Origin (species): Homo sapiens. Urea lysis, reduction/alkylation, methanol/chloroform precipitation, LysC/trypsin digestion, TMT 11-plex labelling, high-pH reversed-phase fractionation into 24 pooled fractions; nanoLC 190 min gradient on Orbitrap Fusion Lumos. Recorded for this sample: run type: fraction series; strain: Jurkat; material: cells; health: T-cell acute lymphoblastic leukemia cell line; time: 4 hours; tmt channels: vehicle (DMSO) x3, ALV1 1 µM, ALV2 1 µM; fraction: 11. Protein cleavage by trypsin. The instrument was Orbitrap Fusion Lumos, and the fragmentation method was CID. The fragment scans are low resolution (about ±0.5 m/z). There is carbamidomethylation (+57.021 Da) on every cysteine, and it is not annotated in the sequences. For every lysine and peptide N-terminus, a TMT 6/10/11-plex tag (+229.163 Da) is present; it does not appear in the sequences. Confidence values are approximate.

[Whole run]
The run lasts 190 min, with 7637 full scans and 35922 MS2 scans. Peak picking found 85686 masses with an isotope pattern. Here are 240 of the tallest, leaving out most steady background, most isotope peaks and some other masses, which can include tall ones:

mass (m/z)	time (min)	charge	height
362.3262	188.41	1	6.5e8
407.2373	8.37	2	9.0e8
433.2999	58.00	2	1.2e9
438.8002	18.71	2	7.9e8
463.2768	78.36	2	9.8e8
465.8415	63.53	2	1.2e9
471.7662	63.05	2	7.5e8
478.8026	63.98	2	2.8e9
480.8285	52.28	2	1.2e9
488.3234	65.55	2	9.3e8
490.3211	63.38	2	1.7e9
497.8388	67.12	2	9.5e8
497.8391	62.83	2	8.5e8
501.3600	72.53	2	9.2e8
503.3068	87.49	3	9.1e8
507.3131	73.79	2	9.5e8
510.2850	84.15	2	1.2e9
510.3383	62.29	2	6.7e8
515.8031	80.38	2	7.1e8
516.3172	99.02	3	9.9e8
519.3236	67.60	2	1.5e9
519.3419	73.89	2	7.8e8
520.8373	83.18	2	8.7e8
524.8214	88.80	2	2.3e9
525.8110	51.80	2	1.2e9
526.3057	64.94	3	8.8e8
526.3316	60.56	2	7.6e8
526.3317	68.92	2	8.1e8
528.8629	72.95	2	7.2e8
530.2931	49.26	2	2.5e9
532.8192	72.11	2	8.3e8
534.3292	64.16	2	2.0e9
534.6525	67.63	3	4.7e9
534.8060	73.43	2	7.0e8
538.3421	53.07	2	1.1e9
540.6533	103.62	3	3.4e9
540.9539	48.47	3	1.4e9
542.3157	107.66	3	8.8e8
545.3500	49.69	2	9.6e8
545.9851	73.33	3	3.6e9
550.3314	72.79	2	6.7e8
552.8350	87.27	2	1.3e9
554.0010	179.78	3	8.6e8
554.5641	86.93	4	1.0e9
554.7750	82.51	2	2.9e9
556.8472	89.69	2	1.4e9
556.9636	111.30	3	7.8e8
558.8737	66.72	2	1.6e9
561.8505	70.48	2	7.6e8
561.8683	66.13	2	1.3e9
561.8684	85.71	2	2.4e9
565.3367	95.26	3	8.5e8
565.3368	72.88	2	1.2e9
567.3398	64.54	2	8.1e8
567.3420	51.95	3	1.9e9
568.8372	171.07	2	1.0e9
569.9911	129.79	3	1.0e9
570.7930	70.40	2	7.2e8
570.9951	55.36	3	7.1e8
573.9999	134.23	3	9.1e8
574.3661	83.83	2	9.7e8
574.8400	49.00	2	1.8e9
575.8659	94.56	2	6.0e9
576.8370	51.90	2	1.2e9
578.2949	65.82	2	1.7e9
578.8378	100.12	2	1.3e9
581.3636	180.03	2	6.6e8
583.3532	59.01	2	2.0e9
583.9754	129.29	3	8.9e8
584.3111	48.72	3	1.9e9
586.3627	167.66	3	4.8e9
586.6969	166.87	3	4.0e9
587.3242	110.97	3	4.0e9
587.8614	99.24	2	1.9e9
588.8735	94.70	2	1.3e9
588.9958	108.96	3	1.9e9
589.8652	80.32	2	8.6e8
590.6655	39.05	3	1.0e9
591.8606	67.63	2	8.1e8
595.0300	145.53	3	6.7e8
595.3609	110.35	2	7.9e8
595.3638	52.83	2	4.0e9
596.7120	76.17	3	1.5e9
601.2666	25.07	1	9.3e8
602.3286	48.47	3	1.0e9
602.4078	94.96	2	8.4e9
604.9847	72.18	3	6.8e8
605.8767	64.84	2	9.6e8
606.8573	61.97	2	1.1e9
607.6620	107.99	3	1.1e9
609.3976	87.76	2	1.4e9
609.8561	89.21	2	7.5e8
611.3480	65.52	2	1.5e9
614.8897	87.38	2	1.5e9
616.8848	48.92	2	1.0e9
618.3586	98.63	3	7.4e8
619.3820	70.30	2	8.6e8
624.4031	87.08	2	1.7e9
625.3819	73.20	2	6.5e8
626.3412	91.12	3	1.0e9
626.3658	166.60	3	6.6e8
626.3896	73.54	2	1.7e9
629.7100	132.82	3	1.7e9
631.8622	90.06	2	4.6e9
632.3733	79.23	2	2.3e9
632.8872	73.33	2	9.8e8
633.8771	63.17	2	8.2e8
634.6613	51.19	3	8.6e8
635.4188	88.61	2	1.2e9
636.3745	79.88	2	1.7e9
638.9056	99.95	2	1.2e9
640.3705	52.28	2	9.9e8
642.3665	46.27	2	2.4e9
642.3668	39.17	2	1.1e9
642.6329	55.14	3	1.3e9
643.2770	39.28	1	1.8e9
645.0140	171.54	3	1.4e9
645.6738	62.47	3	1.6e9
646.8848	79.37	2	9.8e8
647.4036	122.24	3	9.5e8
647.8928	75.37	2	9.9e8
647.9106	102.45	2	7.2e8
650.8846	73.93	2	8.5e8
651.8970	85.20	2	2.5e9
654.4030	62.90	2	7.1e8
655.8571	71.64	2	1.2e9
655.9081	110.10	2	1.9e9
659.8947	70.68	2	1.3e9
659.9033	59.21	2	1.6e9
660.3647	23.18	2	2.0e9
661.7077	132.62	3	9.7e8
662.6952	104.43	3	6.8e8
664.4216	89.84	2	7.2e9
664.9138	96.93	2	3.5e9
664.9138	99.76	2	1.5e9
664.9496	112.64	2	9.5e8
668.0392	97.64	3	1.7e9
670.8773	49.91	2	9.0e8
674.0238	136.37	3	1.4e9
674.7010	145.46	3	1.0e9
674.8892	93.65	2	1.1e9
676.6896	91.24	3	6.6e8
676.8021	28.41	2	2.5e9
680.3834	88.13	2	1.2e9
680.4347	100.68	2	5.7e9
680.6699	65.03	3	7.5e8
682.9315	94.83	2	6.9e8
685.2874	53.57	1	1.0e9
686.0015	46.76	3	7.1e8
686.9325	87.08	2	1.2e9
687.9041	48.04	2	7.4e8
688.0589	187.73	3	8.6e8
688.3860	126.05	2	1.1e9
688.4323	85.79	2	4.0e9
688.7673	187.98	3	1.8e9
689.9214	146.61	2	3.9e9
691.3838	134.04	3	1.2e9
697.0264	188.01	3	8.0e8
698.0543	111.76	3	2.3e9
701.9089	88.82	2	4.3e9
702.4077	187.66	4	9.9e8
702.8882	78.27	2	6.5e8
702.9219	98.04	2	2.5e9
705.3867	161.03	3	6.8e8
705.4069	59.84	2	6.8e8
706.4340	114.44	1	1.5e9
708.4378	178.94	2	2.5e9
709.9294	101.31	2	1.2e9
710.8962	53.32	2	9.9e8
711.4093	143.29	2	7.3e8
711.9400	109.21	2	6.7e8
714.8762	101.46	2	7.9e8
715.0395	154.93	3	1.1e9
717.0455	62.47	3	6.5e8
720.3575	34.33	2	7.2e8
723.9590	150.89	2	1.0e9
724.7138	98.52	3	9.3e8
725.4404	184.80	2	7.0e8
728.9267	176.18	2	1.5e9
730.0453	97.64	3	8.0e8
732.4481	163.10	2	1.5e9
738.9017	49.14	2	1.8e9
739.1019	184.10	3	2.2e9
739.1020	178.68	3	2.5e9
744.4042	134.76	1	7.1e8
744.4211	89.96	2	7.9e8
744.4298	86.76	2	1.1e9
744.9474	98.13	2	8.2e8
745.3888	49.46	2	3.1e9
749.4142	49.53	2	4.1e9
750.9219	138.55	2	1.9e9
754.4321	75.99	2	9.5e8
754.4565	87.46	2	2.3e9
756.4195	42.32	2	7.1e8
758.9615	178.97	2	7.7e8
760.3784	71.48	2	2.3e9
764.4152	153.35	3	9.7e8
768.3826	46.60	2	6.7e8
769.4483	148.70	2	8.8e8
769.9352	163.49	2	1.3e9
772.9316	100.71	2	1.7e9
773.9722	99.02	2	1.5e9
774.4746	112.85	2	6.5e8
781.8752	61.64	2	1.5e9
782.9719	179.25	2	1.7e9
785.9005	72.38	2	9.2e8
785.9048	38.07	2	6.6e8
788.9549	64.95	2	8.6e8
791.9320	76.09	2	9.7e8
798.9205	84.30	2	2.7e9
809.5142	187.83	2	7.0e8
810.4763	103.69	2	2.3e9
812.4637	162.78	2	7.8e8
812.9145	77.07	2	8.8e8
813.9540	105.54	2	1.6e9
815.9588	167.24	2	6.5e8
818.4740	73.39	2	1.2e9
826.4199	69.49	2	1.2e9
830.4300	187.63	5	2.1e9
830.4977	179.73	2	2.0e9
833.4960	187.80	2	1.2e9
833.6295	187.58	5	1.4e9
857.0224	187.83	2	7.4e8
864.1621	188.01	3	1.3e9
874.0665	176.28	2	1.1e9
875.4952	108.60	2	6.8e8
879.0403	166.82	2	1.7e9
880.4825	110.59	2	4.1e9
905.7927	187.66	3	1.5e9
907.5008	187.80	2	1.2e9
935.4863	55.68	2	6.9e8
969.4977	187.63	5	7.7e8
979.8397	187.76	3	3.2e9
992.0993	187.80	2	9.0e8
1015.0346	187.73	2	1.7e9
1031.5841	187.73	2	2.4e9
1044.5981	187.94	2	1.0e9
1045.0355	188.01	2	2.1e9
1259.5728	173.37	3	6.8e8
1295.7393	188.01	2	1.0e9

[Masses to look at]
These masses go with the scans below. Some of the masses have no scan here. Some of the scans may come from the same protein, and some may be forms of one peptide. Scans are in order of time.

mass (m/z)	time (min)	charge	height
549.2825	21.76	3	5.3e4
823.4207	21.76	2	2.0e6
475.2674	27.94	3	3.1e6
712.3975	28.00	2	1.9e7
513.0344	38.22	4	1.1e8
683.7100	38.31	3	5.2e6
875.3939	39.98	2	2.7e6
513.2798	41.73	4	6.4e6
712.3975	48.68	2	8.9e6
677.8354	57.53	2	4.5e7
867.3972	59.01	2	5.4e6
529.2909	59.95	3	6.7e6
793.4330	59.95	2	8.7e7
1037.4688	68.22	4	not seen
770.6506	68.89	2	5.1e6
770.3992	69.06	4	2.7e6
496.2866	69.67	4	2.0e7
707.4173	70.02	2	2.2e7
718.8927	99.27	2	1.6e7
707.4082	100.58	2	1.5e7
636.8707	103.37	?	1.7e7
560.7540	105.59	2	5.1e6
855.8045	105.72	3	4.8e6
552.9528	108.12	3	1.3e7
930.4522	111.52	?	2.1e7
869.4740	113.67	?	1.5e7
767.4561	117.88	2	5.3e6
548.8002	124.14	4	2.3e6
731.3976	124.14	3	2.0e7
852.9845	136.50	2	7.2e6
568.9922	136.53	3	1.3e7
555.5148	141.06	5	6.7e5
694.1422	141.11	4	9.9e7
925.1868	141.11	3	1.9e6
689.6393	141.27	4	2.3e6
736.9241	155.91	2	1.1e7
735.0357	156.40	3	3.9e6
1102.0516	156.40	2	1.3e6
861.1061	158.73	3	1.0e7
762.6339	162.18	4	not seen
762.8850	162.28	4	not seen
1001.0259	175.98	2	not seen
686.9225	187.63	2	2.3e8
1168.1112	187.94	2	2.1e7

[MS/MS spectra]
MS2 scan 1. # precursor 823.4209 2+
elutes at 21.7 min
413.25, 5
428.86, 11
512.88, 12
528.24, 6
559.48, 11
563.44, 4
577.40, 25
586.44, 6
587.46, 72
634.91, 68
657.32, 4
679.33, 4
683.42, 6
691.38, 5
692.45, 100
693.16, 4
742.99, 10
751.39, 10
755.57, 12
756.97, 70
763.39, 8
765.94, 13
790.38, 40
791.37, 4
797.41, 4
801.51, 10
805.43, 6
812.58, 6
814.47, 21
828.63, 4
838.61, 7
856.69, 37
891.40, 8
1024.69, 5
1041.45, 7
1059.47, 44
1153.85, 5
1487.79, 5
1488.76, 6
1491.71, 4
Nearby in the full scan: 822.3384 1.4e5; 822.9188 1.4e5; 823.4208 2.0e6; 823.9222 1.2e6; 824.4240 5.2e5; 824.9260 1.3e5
Identified fragments: y6+ = 693.16, y7+ = 790.38, y8+ = 891.40, y10+ = 1059.47, b1+ = 587.46, b3+ = 755.57, b4+ = 856.69, b6+ = 1024.69, b6++ = 512.88, b7+ = 1153.85, b7++ = 577.40, b8++ = 634.91, b9++ = 692.45, b10++ = 756.97, y10-H2O+ = 1041.45, b4-H2O+ = 838.61, a1+ = 559.48, a4+ = 828.63, prec-H2O++ = 814.47, y7+ iso1 = 791.37
Possible peptides:
1. KPATPAEDDED | 99%
Protein: Elongation factor 1-delta (EEF1D, P29692)

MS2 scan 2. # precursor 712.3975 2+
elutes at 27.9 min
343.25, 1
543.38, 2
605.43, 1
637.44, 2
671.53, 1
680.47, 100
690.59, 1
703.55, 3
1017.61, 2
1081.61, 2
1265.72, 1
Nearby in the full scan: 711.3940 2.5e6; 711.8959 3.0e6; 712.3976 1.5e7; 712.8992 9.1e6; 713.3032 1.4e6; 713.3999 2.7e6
Identified fragments: y3+ = 605.43, y7+ = 1081.61, b1+ = 343.25, b3+ = 543.38, prec-H2O++ = 703.55
Possible peptides:
1. IAEM[Oxidation]ETQK | 90%
Protein: Structural maintenance of chromosomes protein 4 (SMC4, Q9NTJ3)

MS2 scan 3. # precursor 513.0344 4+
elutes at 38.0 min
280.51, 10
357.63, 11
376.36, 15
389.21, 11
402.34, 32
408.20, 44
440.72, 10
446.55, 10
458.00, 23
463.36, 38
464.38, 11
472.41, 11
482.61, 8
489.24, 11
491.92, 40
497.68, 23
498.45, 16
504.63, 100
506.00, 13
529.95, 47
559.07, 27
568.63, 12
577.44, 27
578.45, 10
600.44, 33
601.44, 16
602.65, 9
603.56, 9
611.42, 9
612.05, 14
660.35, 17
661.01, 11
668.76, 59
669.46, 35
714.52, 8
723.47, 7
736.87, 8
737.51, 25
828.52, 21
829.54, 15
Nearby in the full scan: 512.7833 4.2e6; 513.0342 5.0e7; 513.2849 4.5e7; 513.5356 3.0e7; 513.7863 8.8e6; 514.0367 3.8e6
Identified fragments: y1+ = 376.36, y2+ = 463.36, y3+ = 577.44, y4+ = 714.52, y6++ = 458.00, y8+++ = 389.21, y9++ = 611.42, y9+++ = 408.20, b2+ = 472.41, b3+ = 600.44, b5+ = 828.52, b8++ = 568.63, b11++ = 736.87, b11+++ = 491.92, b12+++ = 529.95, b10++ or y10++ = 668.76, y2+ iso1 = 464.38, y3+ iso1 = 578.45, b3+ iso1 = 601.44
Possible peptides:
1. LEQIDGHIAEHNSK | 99%
Protein: Structural maintenance of chromosomes protein 4 (SMC4, Q9NTJ3)

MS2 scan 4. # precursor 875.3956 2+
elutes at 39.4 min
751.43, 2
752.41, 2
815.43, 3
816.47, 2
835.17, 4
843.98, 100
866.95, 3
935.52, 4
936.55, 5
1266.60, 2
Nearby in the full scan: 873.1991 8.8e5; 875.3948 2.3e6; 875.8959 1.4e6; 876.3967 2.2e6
Identified fragments: y6+ = 815.43, b6+ = 935.52
Possible peptides:
1. TMVCVDNSEYM[Oxidation]R | 60%
Protein: 26S proteasome non-ATPase regulatory subunit 4 (PSMD4, P55036), if the peptide is right

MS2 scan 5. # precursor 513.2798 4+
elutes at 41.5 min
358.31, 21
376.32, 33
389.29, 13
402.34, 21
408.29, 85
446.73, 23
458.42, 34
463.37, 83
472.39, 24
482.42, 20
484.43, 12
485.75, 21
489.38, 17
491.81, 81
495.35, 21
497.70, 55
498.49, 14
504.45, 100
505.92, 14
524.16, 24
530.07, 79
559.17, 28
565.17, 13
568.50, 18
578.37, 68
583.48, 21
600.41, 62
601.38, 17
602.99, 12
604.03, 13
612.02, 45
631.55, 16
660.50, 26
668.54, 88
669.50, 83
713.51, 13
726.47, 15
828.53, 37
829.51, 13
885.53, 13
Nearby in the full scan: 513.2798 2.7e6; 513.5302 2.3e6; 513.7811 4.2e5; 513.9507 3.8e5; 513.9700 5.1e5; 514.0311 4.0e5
Compared with scan 3, the neutral mass is about 0.98 Da heavier. Shared peaks include that scan's b5+, b8++, b11+++, b12+++, y1+, y2+, y6++ and y9+++.
Identified fragments: y1+ = 376.32, y2+ = 463.37, y3+ = 578.37, y6++ = 458.42, y8++ = 583.48, y9++ = 612.02, y9+++ = 408.29, b2+ = 472.39, b3+ = 600.41, b4+ = 713.51, b5+ = 828.53, b6+ = 885.53, b8++ = 568.50, b9++ = 604.03, b10++ = 668.54, b11+++ = 491.81, b12+++ = 530.07, y9-H2O++ = 602.99, y1-H2O+ or y4++ = 358.31, b3+ iso1 = 601.38, b5+ iso1 = 829.51
Possible peptides:
1. LEQIDGHIAEHN[Deamidated]SK | 99%
Protein: Structural maintenance of chromosomes protein 4 (SMC4, Q9NTJ3)

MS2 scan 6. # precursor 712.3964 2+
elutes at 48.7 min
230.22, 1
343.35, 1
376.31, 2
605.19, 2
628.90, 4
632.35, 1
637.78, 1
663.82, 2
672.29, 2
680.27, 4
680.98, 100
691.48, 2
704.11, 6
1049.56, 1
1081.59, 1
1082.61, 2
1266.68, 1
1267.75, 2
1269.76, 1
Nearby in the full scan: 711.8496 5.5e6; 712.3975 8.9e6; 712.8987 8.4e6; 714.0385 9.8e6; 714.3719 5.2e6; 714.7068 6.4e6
Identified fragments: y1+ = 376.31, b1+ = 343.35
Possible peptides:
1. IAEM[Oxidation]ETQK | 90%
Protein: Structural maintenance of chromosomes protein 4 (SMC4, Q9NTJ3)

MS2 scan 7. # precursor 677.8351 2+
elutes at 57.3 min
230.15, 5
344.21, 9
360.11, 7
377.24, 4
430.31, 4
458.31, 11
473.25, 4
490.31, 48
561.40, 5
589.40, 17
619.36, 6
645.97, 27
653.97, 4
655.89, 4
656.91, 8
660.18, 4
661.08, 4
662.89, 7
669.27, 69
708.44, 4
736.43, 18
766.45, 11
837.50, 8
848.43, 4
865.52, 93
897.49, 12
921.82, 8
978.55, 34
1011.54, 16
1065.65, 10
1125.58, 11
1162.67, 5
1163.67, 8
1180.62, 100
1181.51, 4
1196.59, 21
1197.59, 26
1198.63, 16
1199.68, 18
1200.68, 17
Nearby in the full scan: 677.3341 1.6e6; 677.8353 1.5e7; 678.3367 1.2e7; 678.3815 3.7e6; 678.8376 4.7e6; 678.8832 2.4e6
Identified fragments: y3+ = 377.24, y4+ = 490.31, y5+ = 619.36, y6+ = 766.45, y7+ = 897.49, y8+ = 1011.54, b1+ = 344.21, b2+ = 458.31, b3+ = 589.40, b4+ = 736.43, b5+ = 865.52, b6+ = 978.55, b7+ = 1065.65, b8+ = 1180.62, y4-NH3+ = 473.25, b5-NH3+ = 848.43, b8-H2O+ = 1162.67, b8-NH3+ = 1163.67, a2+ = 430.31, a3+ = 561.40, a4+ = 708.44, a5+ = 837.50, prec-H2O++ = 669.27, b8+ iso1 = 1181.51
Possible peptides:
1. NNMFEISDR | 99%
Protein: Structural maintenance of chromosomes protein 4 (SMC4, Q9NTJ3)

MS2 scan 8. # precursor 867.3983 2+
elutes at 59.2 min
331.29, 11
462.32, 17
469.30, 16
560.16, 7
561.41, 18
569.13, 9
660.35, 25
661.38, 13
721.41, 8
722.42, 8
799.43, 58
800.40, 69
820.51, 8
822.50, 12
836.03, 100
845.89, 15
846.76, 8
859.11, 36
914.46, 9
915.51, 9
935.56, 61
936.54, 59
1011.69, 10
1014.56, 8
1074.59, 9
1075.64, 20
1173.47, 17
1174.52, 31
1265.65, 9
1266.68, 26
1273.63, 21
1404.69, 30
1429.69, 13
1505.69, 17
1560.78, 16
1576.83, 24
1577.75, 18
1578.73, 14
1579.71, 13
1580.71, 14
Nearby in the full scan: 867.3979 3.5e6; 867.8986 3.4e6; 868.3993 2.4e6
Identified fragments: y3+ = 469.30, y6+ = 799.43, y7+ = 914.46, y9+ = 1173.47, b1+ = 331.29, b2+ = 462.32, b3+ = 561.41, b4+ = 721.41, b5+ = 820.51, b6+ = 935.56, b9+ = 1265.65
Possible peptides:
1. TMVCVDNSEYMR | 99%
Protein: 26S proteasome non-ATPase regulatory subunit 4 (PSMD4, P55036)

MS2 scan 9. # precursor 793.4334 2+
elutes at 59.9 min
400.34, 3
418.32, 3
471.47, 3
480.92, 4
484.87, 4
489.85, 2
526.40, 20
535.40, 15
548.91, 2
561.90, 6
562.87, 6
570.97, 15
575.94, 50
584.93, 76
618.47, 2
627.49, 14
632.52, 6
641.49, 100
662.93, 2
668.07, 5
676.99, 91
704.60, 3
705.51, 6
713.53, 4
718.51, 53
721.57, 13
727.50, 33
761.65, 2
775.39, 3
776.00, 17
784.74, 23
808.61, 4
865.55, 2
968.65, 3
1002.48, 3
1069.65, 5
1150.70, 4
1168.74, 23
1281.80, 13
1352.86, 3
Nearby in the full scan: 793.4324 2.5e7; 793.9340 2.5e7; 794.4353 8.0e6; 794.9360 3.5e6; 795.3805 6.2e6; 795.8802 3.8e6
Identified fragments: y4+ = 418.32, y6+ = 618.47, y8+ = 865.55, y9+ = 1002.48, b2+ = 471.47, b4+ = 721.57, b5+ = 808.61, b6+ = 968.65, b6++ = 484.87, b7+ = 1069.65, b7++ = 535.40, b8+ = 1168.74, b8++ = 584.93, b9+ = 1281.80, b9++ = 641.49, b10+ = 1352.86, b10++ = 676.99, b11++ = 727.50, y4-H2O+ = 400.34, b4-NH3+ = 704.60, b7-H2O++ = 526.40, b8-H2O+ = 1150.70, b8-H2O++ = 575.94, b11-H2O++ = 718.51, prec-H2O++ = 784.74
Possible peptides:
1. QLLHSCTVIATN | 99%
Protein: T-complex protein 1 subunit zeta (CCT6A, P40227) (or a close relative)

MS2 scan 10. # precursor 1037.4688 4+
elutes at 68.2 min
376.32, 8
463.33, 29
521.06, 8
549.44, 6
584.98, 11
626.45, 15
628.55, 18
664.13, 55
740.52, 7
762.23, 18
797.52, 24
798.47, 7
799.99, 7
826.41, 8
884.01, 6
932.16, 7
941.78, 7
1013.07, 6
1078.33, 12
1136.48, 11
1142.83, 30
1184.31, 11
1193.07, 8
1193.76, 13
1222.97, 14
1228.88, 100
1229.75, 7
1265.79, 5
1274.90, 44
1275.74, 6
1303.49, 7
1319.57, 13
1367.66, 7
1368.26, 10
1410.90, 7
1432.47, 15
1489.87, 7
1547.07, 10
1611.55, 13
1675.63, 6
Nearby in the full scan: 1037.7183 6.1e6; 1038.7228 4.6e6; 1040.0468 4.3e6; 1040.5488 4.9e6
Identified fragments: y1+ = 376.32, y2+ = 463.33, y3+ = 626.45, y4+ = 740.52, y5+ = 797.52, y12++ = 799.99, y14++ = 932.16, y23++ = 1410.90, b8++ = 521.06, b9++ = 549.44, b10++ = 584.98, b11++ = 628.55, b12++ = 664.13, b14++ = 762.23, b15++ = 826.41, b16++ = 884.01, b17++ = 941.78, b20++ = 1078.33, b21++ = 1142.83, b22++ = 1193.07, b23++ = 1274.90, b25++ = 1367.66, b26++ = 1432.47, b28++ = 1547.07, b29++ = 1611.55, b30++ = 1675.63, b22-H2O++ = 1184.31, y5+ iso1 = 798.47
Possible peptides:
1. REPGGWGAGASAPVEDDSDAETYGEENDEQGNYSK with an M+1 precursor | 95%
Protein: Cell death regulator Aven (AVEN, Q9NQS1)

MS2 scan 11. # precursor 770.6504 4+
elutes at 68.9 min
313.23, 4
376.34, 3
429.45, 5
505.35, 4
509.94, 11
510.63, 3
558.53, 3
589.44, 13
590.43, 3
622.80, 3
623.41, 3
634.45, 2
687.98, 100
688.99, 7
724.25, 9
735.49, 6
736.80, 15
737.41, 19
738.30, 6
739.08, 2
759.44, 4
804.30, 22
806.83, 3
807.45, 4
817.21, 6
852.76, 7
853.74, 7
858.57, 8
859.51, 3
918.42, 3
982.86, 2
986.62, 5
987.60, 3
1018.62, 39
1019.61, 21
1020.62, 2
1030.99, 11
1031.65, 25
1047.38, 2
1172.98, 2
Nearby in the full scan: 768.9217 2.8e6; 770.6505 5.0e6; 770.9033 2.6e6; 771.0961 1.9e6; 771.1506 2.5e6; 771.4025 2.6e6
Identified fragments: y1+ = 376.34, y2+ = 505.35, y3+ = 634.45, y4+ = 735.49, y7+ = 1018.62, y7++ = 509.94, y9++ = 724.25, y10++ = 804.30, y11++ = 853.74, y13++ = 982.86, y14++ = 1047.38, b5+ = 759.44, b6+ = 858.57, b7+ = 986.62, b11++ = 736.80, b14++ = 1030.99, b6+ iso1 = 859.51, b7+ iso1 = 987.60, y7+ iso1 = 1019.61
Possible peptides:
1. EDGEVVQEEEVCAKPSVTEEK with an M+1 precursor | 99%
Protein: Cell death regulator Aven (AVEN, Q9NQS1)

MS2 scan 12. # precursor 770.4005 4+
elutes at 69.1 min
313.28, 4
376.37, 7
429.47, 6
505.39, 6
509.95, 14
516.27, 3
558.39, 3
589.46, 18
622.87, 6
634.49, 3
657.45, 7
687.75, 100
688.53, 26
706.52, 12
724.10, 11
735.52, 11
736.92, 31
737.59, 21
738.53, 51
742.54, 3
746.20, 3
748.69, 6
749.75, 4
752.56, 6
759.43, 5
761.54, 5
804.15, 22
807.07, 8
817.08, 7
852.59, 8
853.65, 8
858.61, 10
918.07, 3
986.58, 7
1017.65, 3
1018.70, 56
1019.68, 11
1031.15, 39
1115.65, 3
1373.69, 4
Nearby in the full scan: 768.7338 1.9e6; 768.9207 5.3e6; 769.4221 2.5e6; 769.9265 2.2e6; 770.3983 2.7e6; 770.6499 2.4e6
Identified fragments: y1+ = 376.37, y2+ = 505.39, y3+ = 634.49, y4+ = 735.52, y7+ = 1018.70, y7++ = 509.95, y9++ = 724.10, y10++ = 804.15, y12++ = 918.07, b5+ = 759.43, b6+ = 858.61, b7+ = 986.58, b8+ = 1115.65, b8++ = 558.39, b9++ = 622.87, b10+ = 1373.69, b10++ = 687.75, b11++ = 736.92, b12++ = 817.08, b13++ = 852.59, b14++ = 1031.15, y7+ iso1 = 1019.68
Possible peptides:
1. EDGEVVQEEEVCAKPSVTEEK | 99%
Protein: Cell death regulator Aven (AVEN, Q9NQS1)

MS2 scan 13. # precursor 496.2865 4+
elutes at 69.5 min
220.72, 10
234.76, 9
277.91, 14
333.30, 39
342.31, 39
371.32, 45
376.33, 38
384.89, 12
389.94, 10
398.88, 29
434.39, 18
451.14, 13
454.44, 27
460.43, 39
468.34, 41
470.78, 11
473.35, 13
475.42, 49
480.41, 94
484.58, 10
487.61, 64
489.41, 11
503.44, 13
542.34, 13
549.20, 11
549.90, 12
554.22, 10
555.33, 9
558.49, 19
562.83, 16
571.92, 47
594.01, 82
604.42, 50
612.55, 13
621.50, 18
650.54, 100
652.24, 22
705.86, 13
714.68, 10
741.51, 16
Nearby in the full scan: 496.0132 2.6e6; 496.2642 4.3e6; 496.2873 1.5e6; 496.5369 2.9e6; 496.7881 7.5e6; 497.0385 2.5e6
Identified fragments: y1+ = 376.33, y2+ = 475.42, y3+ = 604.42, y4+ = 741.51, y4++ = 371.32, y7++ = 558.49, y8++ = 594.01, y9++ = 650.54, y10++ = 714.68, b2+ = 468.34, b2++ = 234.76, b4++ = 342.31, b5++ = 398.88, b6++ = 434.39, b8++ = 571.92, b9++ = 621.50, b10+++ = 460.43, b7-H2O++ = 489.41, b8-H2O++ = 562.83, b9-H2O++ = 612.55
Possible peptides:
1. THSQLAQFVHEVK | 99%
Protein: Putative ATP-dependent DNA helicase DDX12 (DDX12P, Q92771) (or a close relative)

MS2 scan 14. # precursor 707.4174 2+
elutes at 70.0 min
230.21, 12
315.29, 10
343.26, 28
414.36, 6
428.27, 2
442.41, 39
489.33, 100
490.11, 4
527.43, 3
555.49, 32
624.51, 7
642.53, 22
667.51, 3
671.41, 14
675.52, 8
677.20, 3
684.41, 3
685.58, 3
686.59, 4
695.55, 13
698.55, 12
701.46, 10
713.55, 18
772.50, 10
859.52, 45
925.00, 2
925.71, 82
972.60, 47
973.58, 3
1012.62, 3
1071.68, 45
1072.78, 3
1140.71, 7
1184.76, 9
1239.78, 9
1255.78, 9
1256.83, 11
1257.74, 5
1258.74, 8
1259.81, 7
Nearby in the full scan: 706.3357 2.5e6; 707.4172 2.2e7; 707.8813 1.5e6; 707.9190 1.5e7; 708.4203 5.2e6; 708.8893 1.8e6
Identified fragments: y4+ = 489.33, y6+ = 701.46, y7+ = 772.50, y8+ = 859.52, y9+ = 972.60, y10+ = 1071.68, b1+ = 343.26, b2+ = 442.41, b3+ = 555.49, b4+ = 642.53, b5+ = 713.55, b7+ = 925.71, b8+ = 1012.62, b9+ = 1140.71, b10+ = 1239.78, y6-NH3+ = 684.41, b4-H2O+ = 624.51, b5-H2O+ = 695.55, a1+ = 315.29, a2+ = 414.36, prec-H2O++ = 698.55, y9+ iso1 = 973.58, y10+ iso1 = 1072.78
Possible peptides:
1. LVISAPDSQVR | 99%
Protein: Mediator of RNA polymerase II transcription subunit 13 (MED13, Q9UHV7)

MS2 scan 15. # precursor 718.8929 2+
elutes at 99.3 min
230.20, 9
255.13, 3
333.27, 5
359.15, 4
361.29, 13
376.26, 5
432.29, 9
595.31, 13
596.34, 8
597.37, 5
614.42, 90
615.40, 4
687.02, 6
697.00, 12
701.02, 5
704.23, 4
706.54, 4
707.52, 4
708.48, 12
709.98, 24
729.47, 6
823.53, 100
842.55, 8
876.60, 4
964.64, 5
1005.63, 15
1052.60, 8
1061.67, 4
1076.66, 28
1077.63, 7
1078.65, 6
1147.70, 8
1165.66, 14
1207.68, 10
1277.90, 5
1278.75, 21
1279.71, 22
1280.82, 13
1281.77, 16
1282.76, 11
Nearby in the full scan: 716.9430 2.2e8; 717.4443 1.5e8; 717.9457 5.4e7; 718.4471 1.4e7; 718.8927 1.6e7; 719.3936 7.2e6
Identified fragments: y5+ = 614.42, y6+ = 729.47, y7+ = 842.55, y8+ = 1005.63, y9+ = 1076.66, b1+ = 361.29, b2+ = 432.29, b3+ = 595.31, b4+ = 708.48, b5+ = 823.53, b7+ = 1052.60, b8+ = 1165.66, y2-NH3+ = 255.13, b8-H2O+ = 1147.70, a1+ = 333.27, prec-H2O++ = 709.98, y5+ iso1 = 615.40, y9+ iso1 = 1077.63
Possible peptides:
1. MAYLDQTLPR | 99%
Protein: Putative ATP-dependent DNA helicase DDX12 (DDX12P, Q92771) (or a close relative)

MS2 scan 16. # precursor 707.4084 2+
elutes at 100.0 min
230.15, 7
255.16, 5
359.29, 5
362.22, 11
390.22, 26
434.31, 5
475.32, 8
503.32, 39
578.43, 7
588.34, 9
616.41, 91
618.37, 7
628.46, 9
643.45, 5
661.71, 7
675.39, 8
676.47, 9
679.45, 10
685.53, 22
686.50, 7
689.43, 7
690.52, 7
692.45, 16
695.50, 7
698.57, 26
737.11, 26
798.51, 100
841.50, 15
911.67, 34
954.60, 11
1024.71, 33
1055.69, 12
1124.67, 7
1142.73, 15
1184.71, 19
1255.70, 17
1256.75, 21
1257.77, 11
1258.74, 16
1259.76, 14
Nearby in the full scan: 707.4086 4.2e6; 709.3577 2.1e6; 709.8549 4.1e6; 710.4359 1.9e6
Identified fragments: y3+ = 359.29, y7+ = 798.51, y8+ = 911.67, y9+ = 1024.71, b1+ = 390.22, b2+ = 503.32, b3+ = 616.41, b5+ = 841.50, b6+ = 954.60, b7+ = 1055.69, b8+ = 1142.73, y2-NH3+ = 255.16, b4-H2O+ = 695.50, b8-H2O+ = 1124.67, a1+ = 362.22, a2+ = 475.32, a3+ = 588.34, a4+ = 685.53, prec-H2O++ = 698.57
Possible peptides:
1. CLLPQLTSPR | 99%
Protein: Cullin-associated NEDD8-dissociated protein 1 (CAND1, Q86VP6)

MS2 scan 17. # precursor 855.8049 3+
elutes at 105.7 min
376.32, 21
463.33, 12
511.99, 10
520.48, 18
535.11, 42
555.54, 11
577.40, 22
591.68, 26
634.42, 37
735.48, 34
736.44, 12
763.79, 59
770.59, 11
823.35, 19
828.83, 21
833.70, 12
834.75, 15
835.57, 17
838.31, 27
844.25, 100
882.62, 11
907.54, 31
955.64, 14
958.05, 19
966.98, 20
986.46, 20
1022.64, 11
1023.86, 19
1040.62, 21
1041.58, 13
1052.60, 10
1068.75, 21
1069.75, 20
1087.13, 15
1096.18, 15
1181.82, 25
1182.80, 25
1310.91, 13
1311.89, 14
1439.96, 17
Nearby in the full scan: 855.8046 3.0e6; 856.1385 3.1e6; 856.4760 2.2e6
Identified fragments: y1+ = 376.32, y2+ = 463.33, y3+ = 520.48, y4+ = 577.40, y5+ = 634.42, y6+ = 735.48, y7+ = 882.62, y9+ = 1040.62, b5+ = 770.59, b7+ = 955.64, b8+ = 1068.75, b8++ = 535.11, b9+ = 1181.82, b10+ = 1310.91, b12++ = 763.79, b16++ = 966.98, b18++ = 1023.86, y9-H2O+ = 1022.64, y10-H2O++ = 555.54, b14-H2O++ = 833.70, y6+ iso1 = 736.44, y9+ iso1 = 1041.58
Possible peptides:
1. VVTLQGQIIEQSGTM[Oxidation]TGGGSK | 99%
Protein: Structural maintenance of chromosomes protein 4 (SMC4, Q9NTJ3)

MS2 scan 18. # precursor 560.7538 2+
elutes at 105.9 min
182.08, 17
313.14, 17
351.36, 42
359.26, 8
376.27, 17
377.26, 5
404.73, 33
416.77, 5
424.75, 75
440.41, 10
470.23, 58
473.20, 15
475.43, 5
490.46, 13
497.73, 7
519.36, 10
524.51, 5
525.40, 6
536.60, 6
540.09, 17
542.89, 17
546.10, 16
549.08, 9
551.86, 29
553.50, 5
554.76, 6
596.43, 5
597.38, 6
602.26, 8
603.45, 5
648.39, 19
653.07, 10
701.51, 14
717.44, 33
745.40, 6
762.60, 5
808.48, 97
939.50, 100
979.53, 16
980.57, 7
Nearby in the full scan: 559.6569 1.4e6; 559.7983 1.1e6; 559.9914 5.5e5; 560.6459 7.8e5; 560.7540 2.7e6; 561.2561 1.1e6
Identified fragments: y1+ = 182.08, y2+ = 313.14, y3+ = 473.20, y4+ = 602.26, b3+ = 519.36, b4+ = 648.39, b5+ = 808.48, b6+ = 939.50, prec-H2O++ = 551.86
Possible peptides:
1. AAFECMY | 95%
Protein: Cullin-associated NEDD8-dissociated protein 1 (CAND1, Q86VP6) (or a close relative)

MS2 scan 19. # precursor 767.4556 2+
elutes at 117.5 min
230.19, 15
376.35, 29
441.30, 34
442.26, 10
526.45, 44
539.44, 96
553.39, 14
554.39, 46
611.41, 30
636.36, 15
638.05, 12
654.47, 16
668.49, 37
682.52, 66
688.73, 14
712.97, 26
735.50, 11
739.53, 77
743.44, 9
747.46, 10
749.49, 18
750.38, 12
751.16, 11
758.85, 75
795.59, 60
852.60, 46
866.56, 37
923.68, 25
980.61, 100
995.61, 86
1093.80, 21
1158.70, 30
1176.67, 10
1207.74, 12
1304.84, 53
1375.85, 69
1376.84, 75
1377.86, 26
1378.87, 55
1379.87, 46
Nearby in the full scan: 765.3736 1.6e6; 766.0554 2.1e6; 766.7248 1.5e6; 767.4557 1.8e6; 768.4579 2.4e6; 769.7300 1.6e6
Identified fragments: y1+ = 376.35, y2+ = 539.44, y3+ = 668.49, y4+ = 739.53, y5+ = 852.60, y6+ = 923.68, y7+ = 980.61, y8+ = 1093.80, y9+ = 1207.74, b2+ = 441.30, b3+ = 554.39, b4+ = 611.41, b5+ = 682.52, b6+ = 795.59, b7+ = 866.56, b8+ = 995.61, b9+ = 1158.70, a3+ = 526.45, a5+ = 654.47, prec-H2O++ = 758.85, b2+ iso1 = 442.26
Possible peptides:
1. PNLGAIAEYK | 99%
Protein: Structural maintenance of chromosomes protein 4 (SMC4, Q9NTJ3)

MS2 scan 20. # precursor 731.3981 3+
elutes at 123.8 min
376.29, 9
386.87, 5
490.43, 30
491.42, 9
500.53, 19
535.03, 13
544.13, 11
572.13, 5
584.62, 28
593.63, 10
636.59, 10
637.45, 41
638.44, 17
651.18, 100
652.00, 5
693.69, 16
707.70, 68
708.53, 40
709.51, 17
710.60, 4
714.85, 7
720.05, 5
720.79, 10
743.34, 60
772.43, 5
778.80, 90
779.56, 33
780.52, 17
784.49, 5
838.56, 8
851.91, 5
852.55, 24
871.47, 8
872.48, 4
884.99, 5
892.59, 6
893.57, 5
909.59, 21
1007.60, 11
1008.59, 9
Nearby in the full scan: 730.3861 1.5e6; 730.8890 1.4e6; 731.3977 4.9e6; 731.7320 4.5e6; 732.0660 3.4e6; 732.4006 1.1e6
Identified fragments: y1+ = 376.29, y2+ = 490.43, y3+ = 637.45, y4+ = 708.53, y6+ = 892.59, y7+ = 1007.60, b4+ = 772.43, b4++ = 386.87, b5+ = 871.47, b6++ = 500.53, b7++ = 544.13, b8++ = 593.63, b9++ = 651.18, b10++ = 707.70, b11++ = 743.34, b12++ = 778.80, b13++ = 851.91, b7-H2O++ = 535.03, b8-H2O++ = 584.62, y2+ iso1 = 491.42, y3+ iso1 = 638.44, y4+ iso1 = 709.51, b5+ iso1 = 872.48, y7+ iso1 = 1008.59
Possible peptides:
1. FEEHVQSVDIAAFNK | 99%
Protein: Elongation factor 1-delta (EEF1D, P29692)

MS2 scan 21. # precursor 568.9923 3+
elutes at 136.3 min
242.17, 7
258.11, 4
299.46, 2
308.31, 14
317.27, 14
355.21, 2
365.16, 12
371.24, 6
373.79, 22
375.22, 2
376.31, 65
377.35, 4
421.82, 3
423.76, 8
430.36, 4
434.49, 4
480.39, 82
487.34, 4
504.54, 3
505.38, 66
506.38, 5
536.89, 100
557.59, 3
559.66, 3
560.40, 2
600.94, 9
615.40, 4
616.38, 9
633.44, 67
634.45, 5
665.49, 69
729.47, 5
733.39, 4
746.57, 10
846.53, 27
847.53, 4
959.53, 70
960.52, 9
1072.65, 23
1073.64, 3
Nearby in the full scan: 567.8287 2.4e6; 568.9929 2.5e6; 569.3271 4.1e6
Identified fragments: y1+ = 376.31, y2+ = 505.38, y3+ = 633.44, y3++ = 317.27, y4+ = 746.57, y4++ = 373.79, y5++ = 430.36, b4+ = 733.39, b5+ = 846.53, b5++ = 423.76, b6+ = 959.53, b6++ = 480.39, b7+ = 1072.65, b7++ = 536.89, b9++ = 665.49, y3-H2O+ = 615.40, y3-NH3+ = 616.38, y4-NH3+ = 729.47, b8++ or y8-H2O++ = 600.94, y1+ iso1 = 377.35, y2+ iso1 = 506.38, y3+ iso1 = 634.45, b5+ iso1 = 847.53, b6+ iso1 = 960.52, b7+ iso1 = 1073.64
Possible peptides:
1. QEMDLLLQEK | 99%
Protein: Zinc finger C4H2 domain-containing protein (ZC4H2, Q9NQZ6)

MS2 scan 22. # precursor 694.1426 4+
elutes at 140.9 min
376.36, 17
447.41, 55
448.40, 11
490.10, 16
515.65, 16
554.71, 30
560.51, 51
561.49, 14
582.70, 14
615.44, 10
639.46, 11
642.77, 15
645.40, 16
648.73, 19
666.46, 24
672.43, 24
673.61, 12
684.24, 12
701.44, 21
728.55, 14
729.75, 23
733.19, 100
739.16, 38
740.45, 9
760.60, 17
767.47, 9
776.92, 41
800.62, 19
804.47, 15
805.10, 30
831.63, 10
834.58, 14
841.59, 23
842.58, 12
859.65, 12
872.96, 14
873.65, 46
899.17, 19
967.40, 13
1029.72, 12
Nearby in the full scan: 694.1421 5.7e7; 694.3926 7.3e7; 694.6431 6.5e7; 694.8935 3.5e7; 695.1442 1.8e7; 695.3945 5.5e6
Identified fragments: y1+ = 376.36, y2+ = 447.41, y3+ = 560.51, y4+ = 673.61, y5+ = 760.60, y6+ = 831.63, y8+ = 1029.72, y8++ = 515.65, y15++ = 967.40, y15+++ = 645.40, b4+ = 615.44, b5+ = 728.55, b6+ = 841.59, b7++ = 490.10, b8++ = 554.71, b10++ = 684.24, b11++ = 740.45, b12++ = 804.47, b13++ = 872.96, b13+++ = 582.70, b16+++ = 672.43, b17+++ = 701.44, b18+++ = 739.16, y2+ iso1 = 448.40, y3+ iso1 = 561.49, b6+ iso1 = 842.58
Possible peptides:
1. DGNVLLHEMQIQHPTASLIAK | 99%
Protein: T-complex protein 1 subunit zeta (CCT6A, P40227)

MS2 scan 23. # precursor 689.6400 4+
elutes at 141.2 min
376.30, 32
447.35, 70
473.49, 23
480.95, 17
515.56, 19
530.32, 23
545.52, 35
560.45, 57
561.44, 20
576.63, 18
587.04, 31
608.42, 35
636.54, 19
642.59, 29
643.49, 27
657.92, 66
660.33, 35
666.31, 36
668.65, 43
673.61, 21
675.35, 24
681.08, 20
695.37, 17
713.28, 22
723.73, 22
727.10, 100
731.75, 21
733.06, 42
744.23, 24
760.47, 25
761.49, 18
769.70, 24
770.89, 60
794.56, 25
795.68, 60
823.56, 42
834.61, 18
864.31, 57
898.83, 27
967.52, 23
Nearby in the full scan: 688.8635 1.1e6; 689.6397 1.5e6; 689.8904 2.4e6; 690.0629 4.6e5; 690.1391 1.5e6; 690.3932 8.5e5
Relative to scan 22, this peptide measures about 18.01 Da lighter. Shared peaks include that scan's y1+, y2+, y3+, y4+, y5+, y8++ and y15++. Shifted by that mass, divided by the ion's charge: scan 22's b6+ to 823.56, b7++ to 480.95, b8++ to 545.52, b11++ to 731.75, b12++ to 795.68.
Identified fragments: y1+ = 376.30, y2+ = 447.35, y3+ = 560.45, y4+ = 673.61, y5+ = 760.47, y8++ = 515.56, y14++ = 898.83, y15++ = 967.52, b6+ = 823.56, b7++ = 480.95, b8++ = 545.52, b11++ = 731.75, b12++ = 795.68, b13++ = 864.31, b13+++ = 576.63, b15+++ = 642.59, b18+++ = 733.06, b17+++ or y11-H2O++ = 695.37, y3+ iso1 = 561.44
Possible peptides:
1. D[Dehydrated]GNVLLHEMQIQHPTASLIAK | 80%
Protein: T-complex protein 1 subunit zeta (CCT6A, P40227), if the peptide is right

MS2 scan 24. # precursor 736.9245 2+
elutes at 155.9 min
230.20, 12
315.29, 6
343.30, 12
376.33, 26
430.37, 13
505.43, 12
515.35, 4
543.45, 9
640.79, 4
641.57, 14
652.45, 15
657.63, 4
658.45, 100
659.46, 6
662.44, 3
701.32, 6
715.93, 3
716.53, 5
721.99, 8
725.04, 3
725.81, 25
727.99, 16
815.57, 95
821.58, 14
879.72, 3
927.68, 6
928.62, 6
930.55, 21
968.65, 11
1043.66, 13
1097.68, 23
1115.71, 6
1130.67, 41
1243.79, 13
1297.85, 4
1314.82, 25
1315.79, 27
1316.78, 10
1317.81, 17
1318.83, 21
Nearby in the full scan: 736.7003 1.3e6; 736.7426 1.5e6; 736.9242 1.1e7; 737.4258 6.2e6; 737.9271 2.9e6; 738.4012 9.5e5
Identified fragments: y1+ = 376.33, y2+ = 505.43, y3+ = 652.45, y4+ = 815.57, y5+ = 930.55, y6+ = 1043.66, y7+ = 1130.67, b1+ = 343.30, b2+ = 430.37, b3+ = 543.45, b4+ = 658.45, b5+ = 821.58, b6+ = 968.65, b7+ = 1097.68, a1+ = 315.29, a3+ = 515.35, prec-H2O++ = 727.99, b4+ iso1 = 659.46
Possible peptides:
1. LSLDYFEK | 99%
Protein: Zinc finger C4H2 domain-containing protein (ZC4H2, Q9NQZ6)

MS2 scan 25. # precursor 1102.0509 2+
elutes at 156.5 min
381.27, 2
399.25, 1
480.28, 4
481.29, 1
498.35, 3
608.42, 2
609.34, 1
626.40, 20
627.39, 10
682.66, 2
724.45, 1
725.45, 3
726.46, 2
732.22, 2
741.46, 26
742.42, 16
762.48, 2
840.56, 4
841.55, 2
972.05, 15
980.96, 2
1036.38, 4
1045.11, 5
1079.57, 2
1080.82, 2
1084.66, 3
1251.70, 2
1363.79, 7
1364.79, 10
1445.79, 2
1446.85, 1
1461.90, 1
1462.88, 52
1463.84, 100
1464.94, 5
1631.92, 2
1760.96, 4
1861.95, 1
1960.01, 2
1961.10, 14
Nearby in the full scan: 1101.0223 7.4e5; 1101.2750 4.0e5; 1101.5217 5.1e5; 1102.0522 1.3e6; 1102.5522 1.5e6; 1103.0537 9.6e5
Identified fragments: y7+ = 741.46, y8+ = 840.56, b4+ = 762.48, b7+ = 1079.57, b10+ = 1363.79, b11+ = 1462.88, b16+ = 1960.01, y6-H2O+ = 626.40, b11-NH3+ = 1445.79, y6-H2O+ iso1 = 627.39, y7+ iso1 = 742.42, y8+ iso1 = 841.55, b11-NH3+ iso1 = 1446.85
Possible peptides:
1. CMQLDTTGNLVPAETVQP | 90%
Protein: GATOR2 complex protein MIOS (MIOS, Q9NXC5)

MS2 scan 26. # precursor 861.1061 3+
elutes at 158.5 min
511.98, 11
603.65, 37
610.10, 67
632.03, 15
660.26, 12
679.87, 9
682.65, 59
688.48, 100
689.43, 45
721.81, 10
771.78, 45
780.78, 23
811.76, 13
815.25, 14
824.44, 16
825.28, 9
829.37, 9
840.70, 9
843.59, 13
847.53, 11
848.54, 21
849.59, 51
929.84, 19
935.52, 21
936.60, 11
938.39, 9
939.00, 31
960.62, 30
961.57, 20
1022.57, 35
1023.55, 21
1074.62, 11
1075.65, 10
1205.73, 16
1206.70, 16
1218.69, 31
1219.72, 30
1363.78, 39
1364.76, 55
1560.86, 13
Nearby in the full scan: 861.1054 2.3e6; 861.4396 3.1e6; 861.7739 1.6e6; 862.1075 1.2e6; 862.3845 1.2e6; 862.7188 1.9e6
Identified fragments: y5+ = 688.48, y6+ = 848.54, y7+ = 935.52, y8+ = 1022.57, y8++ = 511.98, y10+ = 1218.69, y10++ = 610.10, y11++ = 660.26, y14++ = 811.76, b5+ = 847.53, b6+ = 960.62, b7+ = 1074.62, b8+ = 1205.73, b9++ = 632.03, b10+ = 1363.78, b10++ = 682.65, b12++ = 780.78, y12-H2O++ = 679.87, b13-H2O++ = 815.25, y5+ iso1 = 689.43, y7+ iso1 = 936.60, b6+ iso1 = 961.57, y8+ iso1 = 1023.55, y10+ iso1 = 1219.72
Possible peptides:
1. CALCLINMGTPVSSCPGGTK | 99%
Protein: GATOR2 complex protein MIOS (MIOS, Q9NXC5)

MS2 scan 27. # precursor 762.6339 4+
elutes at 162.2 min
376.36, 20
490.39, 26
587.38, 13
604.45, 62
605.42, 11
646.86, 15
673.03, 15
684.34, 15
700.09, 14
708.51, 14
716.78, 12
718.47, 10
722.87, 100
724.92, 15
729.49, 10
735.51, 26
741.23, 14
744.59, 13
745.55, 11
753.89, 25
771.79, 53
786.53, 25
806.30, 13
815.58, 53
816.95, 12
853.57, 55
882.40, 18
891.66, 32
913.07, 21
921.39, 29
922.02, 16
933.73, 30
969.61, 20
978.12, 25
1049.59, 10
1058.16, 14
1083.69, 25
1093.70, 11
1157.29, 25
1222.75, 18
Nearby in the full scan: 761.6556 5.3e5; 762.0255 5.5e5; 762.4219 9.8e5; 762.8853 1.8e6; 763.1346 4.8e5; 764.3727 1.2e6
Identified fragments: y1+ = 376.36, y2+ = 490.39, y3+ = 604.45, y4+ = 735.51, y5+ = 882.40, y10++ = 708.51, y14++ = 921.39, y15++ = 978.12, y16++ = 1058.16, b5+ = 729.49, b6+ = 786.53, b8+ = 1093.70, b13++ = 816.95, b18++ = 1083.69, b18+++ = 722.87, b19++ = 1157.29, b19+++ = 771.79, b20++ = 1222.75, b20+++ = 815.58, b21+++ = 853.57, b22+++ = 891.66, y3-NH3+ = 587.38, y4-NH3+ = 718.47, b7+ or b15++ = 933.73, y3+ iso1 = 605.42
Possible peptides:
1. IALSDGFCIDSSHPHALDFMNNK | 99%
Protein: BTB/POZ domain-containing protein KCTD21 (KCTD21, Q4G0X4)

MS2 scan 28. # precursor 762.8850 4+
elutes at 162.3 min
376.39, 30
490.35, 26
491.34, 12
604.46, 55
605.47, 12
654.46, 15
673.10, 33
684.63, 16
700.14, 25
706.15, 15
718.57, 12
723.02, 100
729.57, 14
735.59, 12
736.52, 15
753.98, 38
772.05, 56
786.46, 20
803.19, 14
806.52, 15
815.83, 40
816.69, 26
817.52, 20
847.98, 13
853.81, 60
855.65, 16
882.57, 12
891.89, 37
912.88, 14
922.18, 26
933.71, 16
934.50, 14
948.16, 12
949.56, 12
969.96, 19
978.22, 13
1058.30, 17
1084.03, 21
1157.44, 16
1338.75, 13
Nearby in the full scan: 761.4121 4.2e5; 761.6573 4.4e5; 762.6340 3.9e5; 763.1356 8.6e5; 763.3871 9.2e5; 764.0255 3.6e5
Identified fragments: y1+ = 376.39, y2+ = 490.35, y3+ = 604.46, y4+ = 735.59, y5+ = 882.57, y15++ = 978.22, y16++ = 1058.30, b5+ = 729.57, b6+ = 786.46, b7+ = 933.71, b17+++ = 684.63, b18+++ = 723.02, b19++ = 1157.44, b19+++ = 772.05, b20+++ = 815.83, b21+++ = 853.81, b22+++ = 891.89, y3+ iso1 = 605.47
Possible peptides:
1. IALSDGFCIDSSHPHALDFMNNK with an M+1 precursor | 99%
Protein: BTB/POZ domain-containing protein KCTD21 (KCTD21, Q4G0X4)

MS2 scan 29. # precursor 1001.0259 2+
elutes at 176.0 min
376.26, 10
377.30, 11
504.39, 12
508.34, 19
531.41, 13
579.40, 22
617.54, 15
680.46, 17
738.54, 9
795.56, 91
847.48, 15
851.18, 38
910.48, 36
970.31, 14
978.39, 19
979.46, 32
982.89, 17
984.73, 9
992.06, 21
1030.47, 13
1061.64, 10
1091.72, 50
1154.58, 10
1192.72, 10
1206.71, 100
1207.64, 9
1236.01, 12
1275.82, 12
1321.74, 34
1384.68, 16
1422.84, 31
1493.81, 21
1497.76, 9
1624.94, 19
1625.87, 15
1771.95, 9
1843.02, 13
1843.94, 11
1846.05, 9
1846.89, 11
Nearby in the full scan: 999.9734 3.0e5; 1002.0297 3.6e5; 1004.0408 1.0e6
Identified fragments: y1+ = 376.26, y2+ = 504.39, y3+ = 617.54, y5+ = 847.48, y7+ = 1091.72, y8+ = 1206.71, y9+ = 1321.74, y10+ = 1422.84, y11+ = 1493.81, y12+ = 1624.94, b1+ = 377.30, b2+ = 508.34, b3+ = 579.40, b4+ = 680.46, b5+ = 795.56, b6+ = 910.48, b8+ = 1154.58, b10+ = 1384.68, b11+ = 1497.76, b12+ = 1625.87, y11-H2O++ = 738.54, prec-H2O++ = 992.06, y8+ iso1 = 1207.64
Possible peptides:
1. FMATN[Deamidated]DLMTELQK | 98%
Protein: Cullin-associated NEDD8-dissociated protein 1 (CAND1, Q86VP6)

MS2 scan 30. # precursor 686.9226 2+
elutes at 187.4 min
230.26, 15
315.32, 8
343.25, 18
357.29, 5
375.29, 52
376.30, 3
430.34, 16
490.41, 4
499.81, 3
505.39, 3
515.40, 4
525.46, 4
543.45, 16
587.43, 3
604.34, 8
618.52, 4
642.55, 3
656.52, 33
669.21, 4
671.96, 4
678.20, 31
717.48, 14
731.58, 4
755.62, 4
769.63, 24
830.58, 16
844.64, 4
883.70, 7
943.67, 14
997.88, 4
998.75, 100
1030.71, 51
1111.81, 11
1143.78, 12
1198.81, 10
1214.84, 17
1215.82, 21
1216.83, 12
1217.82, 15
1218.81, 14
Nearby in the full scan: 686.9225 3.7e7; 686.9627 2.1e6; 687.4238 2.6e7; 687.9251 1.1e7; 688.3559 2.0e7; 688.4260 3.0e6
Identified fragments: y3+ = 375.29, y4+ = 490.41, y5+ = 604.34, y6+ = 717.48, y7+ = 830.58, y8+ = 943.67, y9+ = 1030.71, b1+ = 343.25, b2+ = 430.34, b3+ = 543.45, b4+ = 656.52, b5+ = 769.63, b6+ = 883.70, b7+ = 998.75, b8+ = 1111.81, b9+ = 1198.81, y3-H2O+ = 357.29, y5-NH3+ = 587.43, b3-H2O+ = 525.46, a1+ = 315.32, a3+ = 515.40, prec-H2O++ = 678.20, y3+ iso1 = 376.30
Possible peptides:
1. LSLLLNDISR | 99%
Protein: Pachytene checkpoint protein 2 homolog (TRIP13, Q15645)

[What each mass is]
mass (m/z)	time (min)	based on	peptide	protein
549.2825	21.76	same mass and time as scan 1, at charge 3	KPATPAEDDED	EEF1D
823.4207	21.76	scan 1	KPATPAEDDED	EEF1D
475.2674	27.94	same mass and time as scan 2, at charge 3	IAEM[Oxidation]ETQK	SMC4
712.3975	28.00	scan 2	IAEM[Oxidation]ETQK	SMC4
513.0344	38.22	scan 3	LEQIDGHIAEHNSK	SMC4
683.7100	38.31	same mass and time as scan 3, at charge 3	LEQIDGHIAEHNSK	SMC4
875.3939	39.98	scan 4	TMVCVDNSEYM[Oxidation]R (uncertain)	PSMD4, if the peptide is right
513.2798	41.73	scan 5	LEQIDGHIAEHN[Deamidated]SK	SMC4
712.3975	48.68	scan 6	IAEM[Oxidation]ETQK	SMC4
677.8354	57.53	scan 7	NNMFEISDR	SMC4
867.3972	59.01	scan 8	TMVCVDNSEYMR	PSMD4
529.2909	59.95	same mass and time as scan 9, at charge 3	QLLHSCTVIATN	CCT6A (or a close relative)
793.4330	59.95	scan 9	QLLHSCTVIATN	CCT6A (or a close relative)
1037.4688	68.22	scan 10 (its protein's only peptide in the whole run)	REPGGWGAGASAPVEDDSDAETYGEENDEQGNYSK with an M+1 precursor	AVEN (rests on one peptide)
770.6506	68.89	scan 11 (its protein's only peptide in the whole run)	EDGEVVQEEEVCAKPSVTEEK with an M+1 precursor	AVEN (rests on one peptide)
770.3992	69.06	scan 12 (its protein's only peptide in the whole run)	EDGEVVQEEEVCAKPSVTEEK	AVEN (rests on one peptide)
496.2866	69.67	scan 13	THSQLAQFVHEVK	DDX12P (or a close relative)
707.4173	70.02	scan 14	LVISAPDSQVR	MED13
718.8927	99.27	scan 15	MAYLDQTLPR	DDX12P (or a close relative)
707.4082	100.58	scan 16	CLLPQLTSPR	CAND1
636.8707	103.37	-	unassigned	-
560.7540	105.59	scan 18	AAFECMY	CAND1 (or a close relative)
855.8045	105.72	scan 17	VVTLQGQIIEQSGTM[Oxidation]TGGGSK	SMC4
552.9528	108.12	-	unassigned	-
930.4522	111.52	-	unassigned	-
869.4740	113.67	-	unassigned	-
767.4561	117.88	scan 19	PNLGAIAEYK	SMC4
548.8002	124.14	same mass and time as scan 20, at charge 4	FEEHVQSVDIAAFNK	EEF1D
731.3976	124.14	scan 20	FEEHVQSVDIAAFNK	EEF1D
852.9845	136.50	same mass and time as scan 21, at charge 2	QEMDLLLQEK	ZC4H2
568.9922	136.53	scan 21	QEMDLLLQEK	ZC4H2
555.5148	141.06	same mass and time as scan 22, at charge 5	DGNVLLHEMQIQHPTASLIAK	CCT6A
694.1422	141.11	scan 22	DGNVLLHEMQIQHPTASLIAK	CCT6A
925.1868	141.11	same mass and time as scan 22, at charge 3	DGNVLLHEMQIQHPTASLIAK	CCT6A
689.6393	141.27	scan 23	D[Dehydrated]GNVLLHEMQIQHPTASLIAK (uncertain)	CCT6A, if the peptide is right
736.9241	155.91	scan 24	LSLDYFEK	ZC4H2
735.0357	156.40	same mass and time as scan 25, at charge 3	CMQLDTTGNLVPAETVQP	MIOS
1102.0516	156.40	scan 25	CMQLDTTGNLVPAETVQP	MIOS
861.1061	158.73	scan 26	CALCLINMGTPVSSCPGGTK	MIOS
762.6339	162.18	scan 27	IALSDGFCIDSSHPHALDFMNNK	KCTD21
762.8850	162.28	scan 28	IALSDGFCIDSSHPHALDFMNNK with an M+1 precursor	KCTD21
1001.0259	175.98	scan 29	FMATN[Deamidated]DLMTELQK	CAND1
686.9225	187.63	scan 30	LSLLLNDISR	TRIP13
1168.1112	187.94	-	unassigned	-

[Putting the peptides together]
- Scans 1 and 20: 2 peptides of Elongation factor 1-delta (EEF1D, P29692). These scans cover residues 144-154 and 266-280 of its 281 residues.
- Scans 2, 3, 5, 6, 7, 17 and 19: 5 peptides of Structural maintenance of chromosomes protein 4 (SMC4, Q9NTJ3). These scans cover residues 334-341, 737-757, 1018-1031, 1088-1097 and 1253-1261 of its 1288 residues.
- Scans 9 and 22: 2 peptides of T-complex protein 1 subunit zeta (CCT6A, P40227). These scans cover residues 59-79 and 503-514 of its 531 residues. 1 of the peptides could also come from a close relative. Scan 23 may belong here too.
- Scans 10, 11 and 12: 2 peptides of Cell death regulator Aven (AVEN, Q9NQS1). These scans cover residues 77-111 and 315-335 of its 362 residues.
- Scans 13 and 15: 2 peptides of Putative ATP-dependent DNA helicase DDX12 (DDX12P, Q92771). These scans cover residues 254-266 and 831-840 of its 950 residues. Each could also come from a close relative.
- Scans 16, 18 and 29: 3 peptides of Cullin-associated NEDD8-dissociated protein 1 (CAND1, Q86VP6). These scans cover residues 24-36, 179-188 and 1084-1090 of its 1230 residues. 1 of the peptides could also come from a close relative.
- Scans 21 and 24: 2 peptides of Zinc finger C4H2 domain-containing protein (ZC4H2, Q9NQZ6). These scans cover residues 50-59 and 130-137 of its 224 residues.
- Scans 25 and 26: 2 peptides of GATOR2 complex protein MIOS (MIOS, Q9NXC5). These scans cover residues 785-804 and 858-875 of its 875 residues.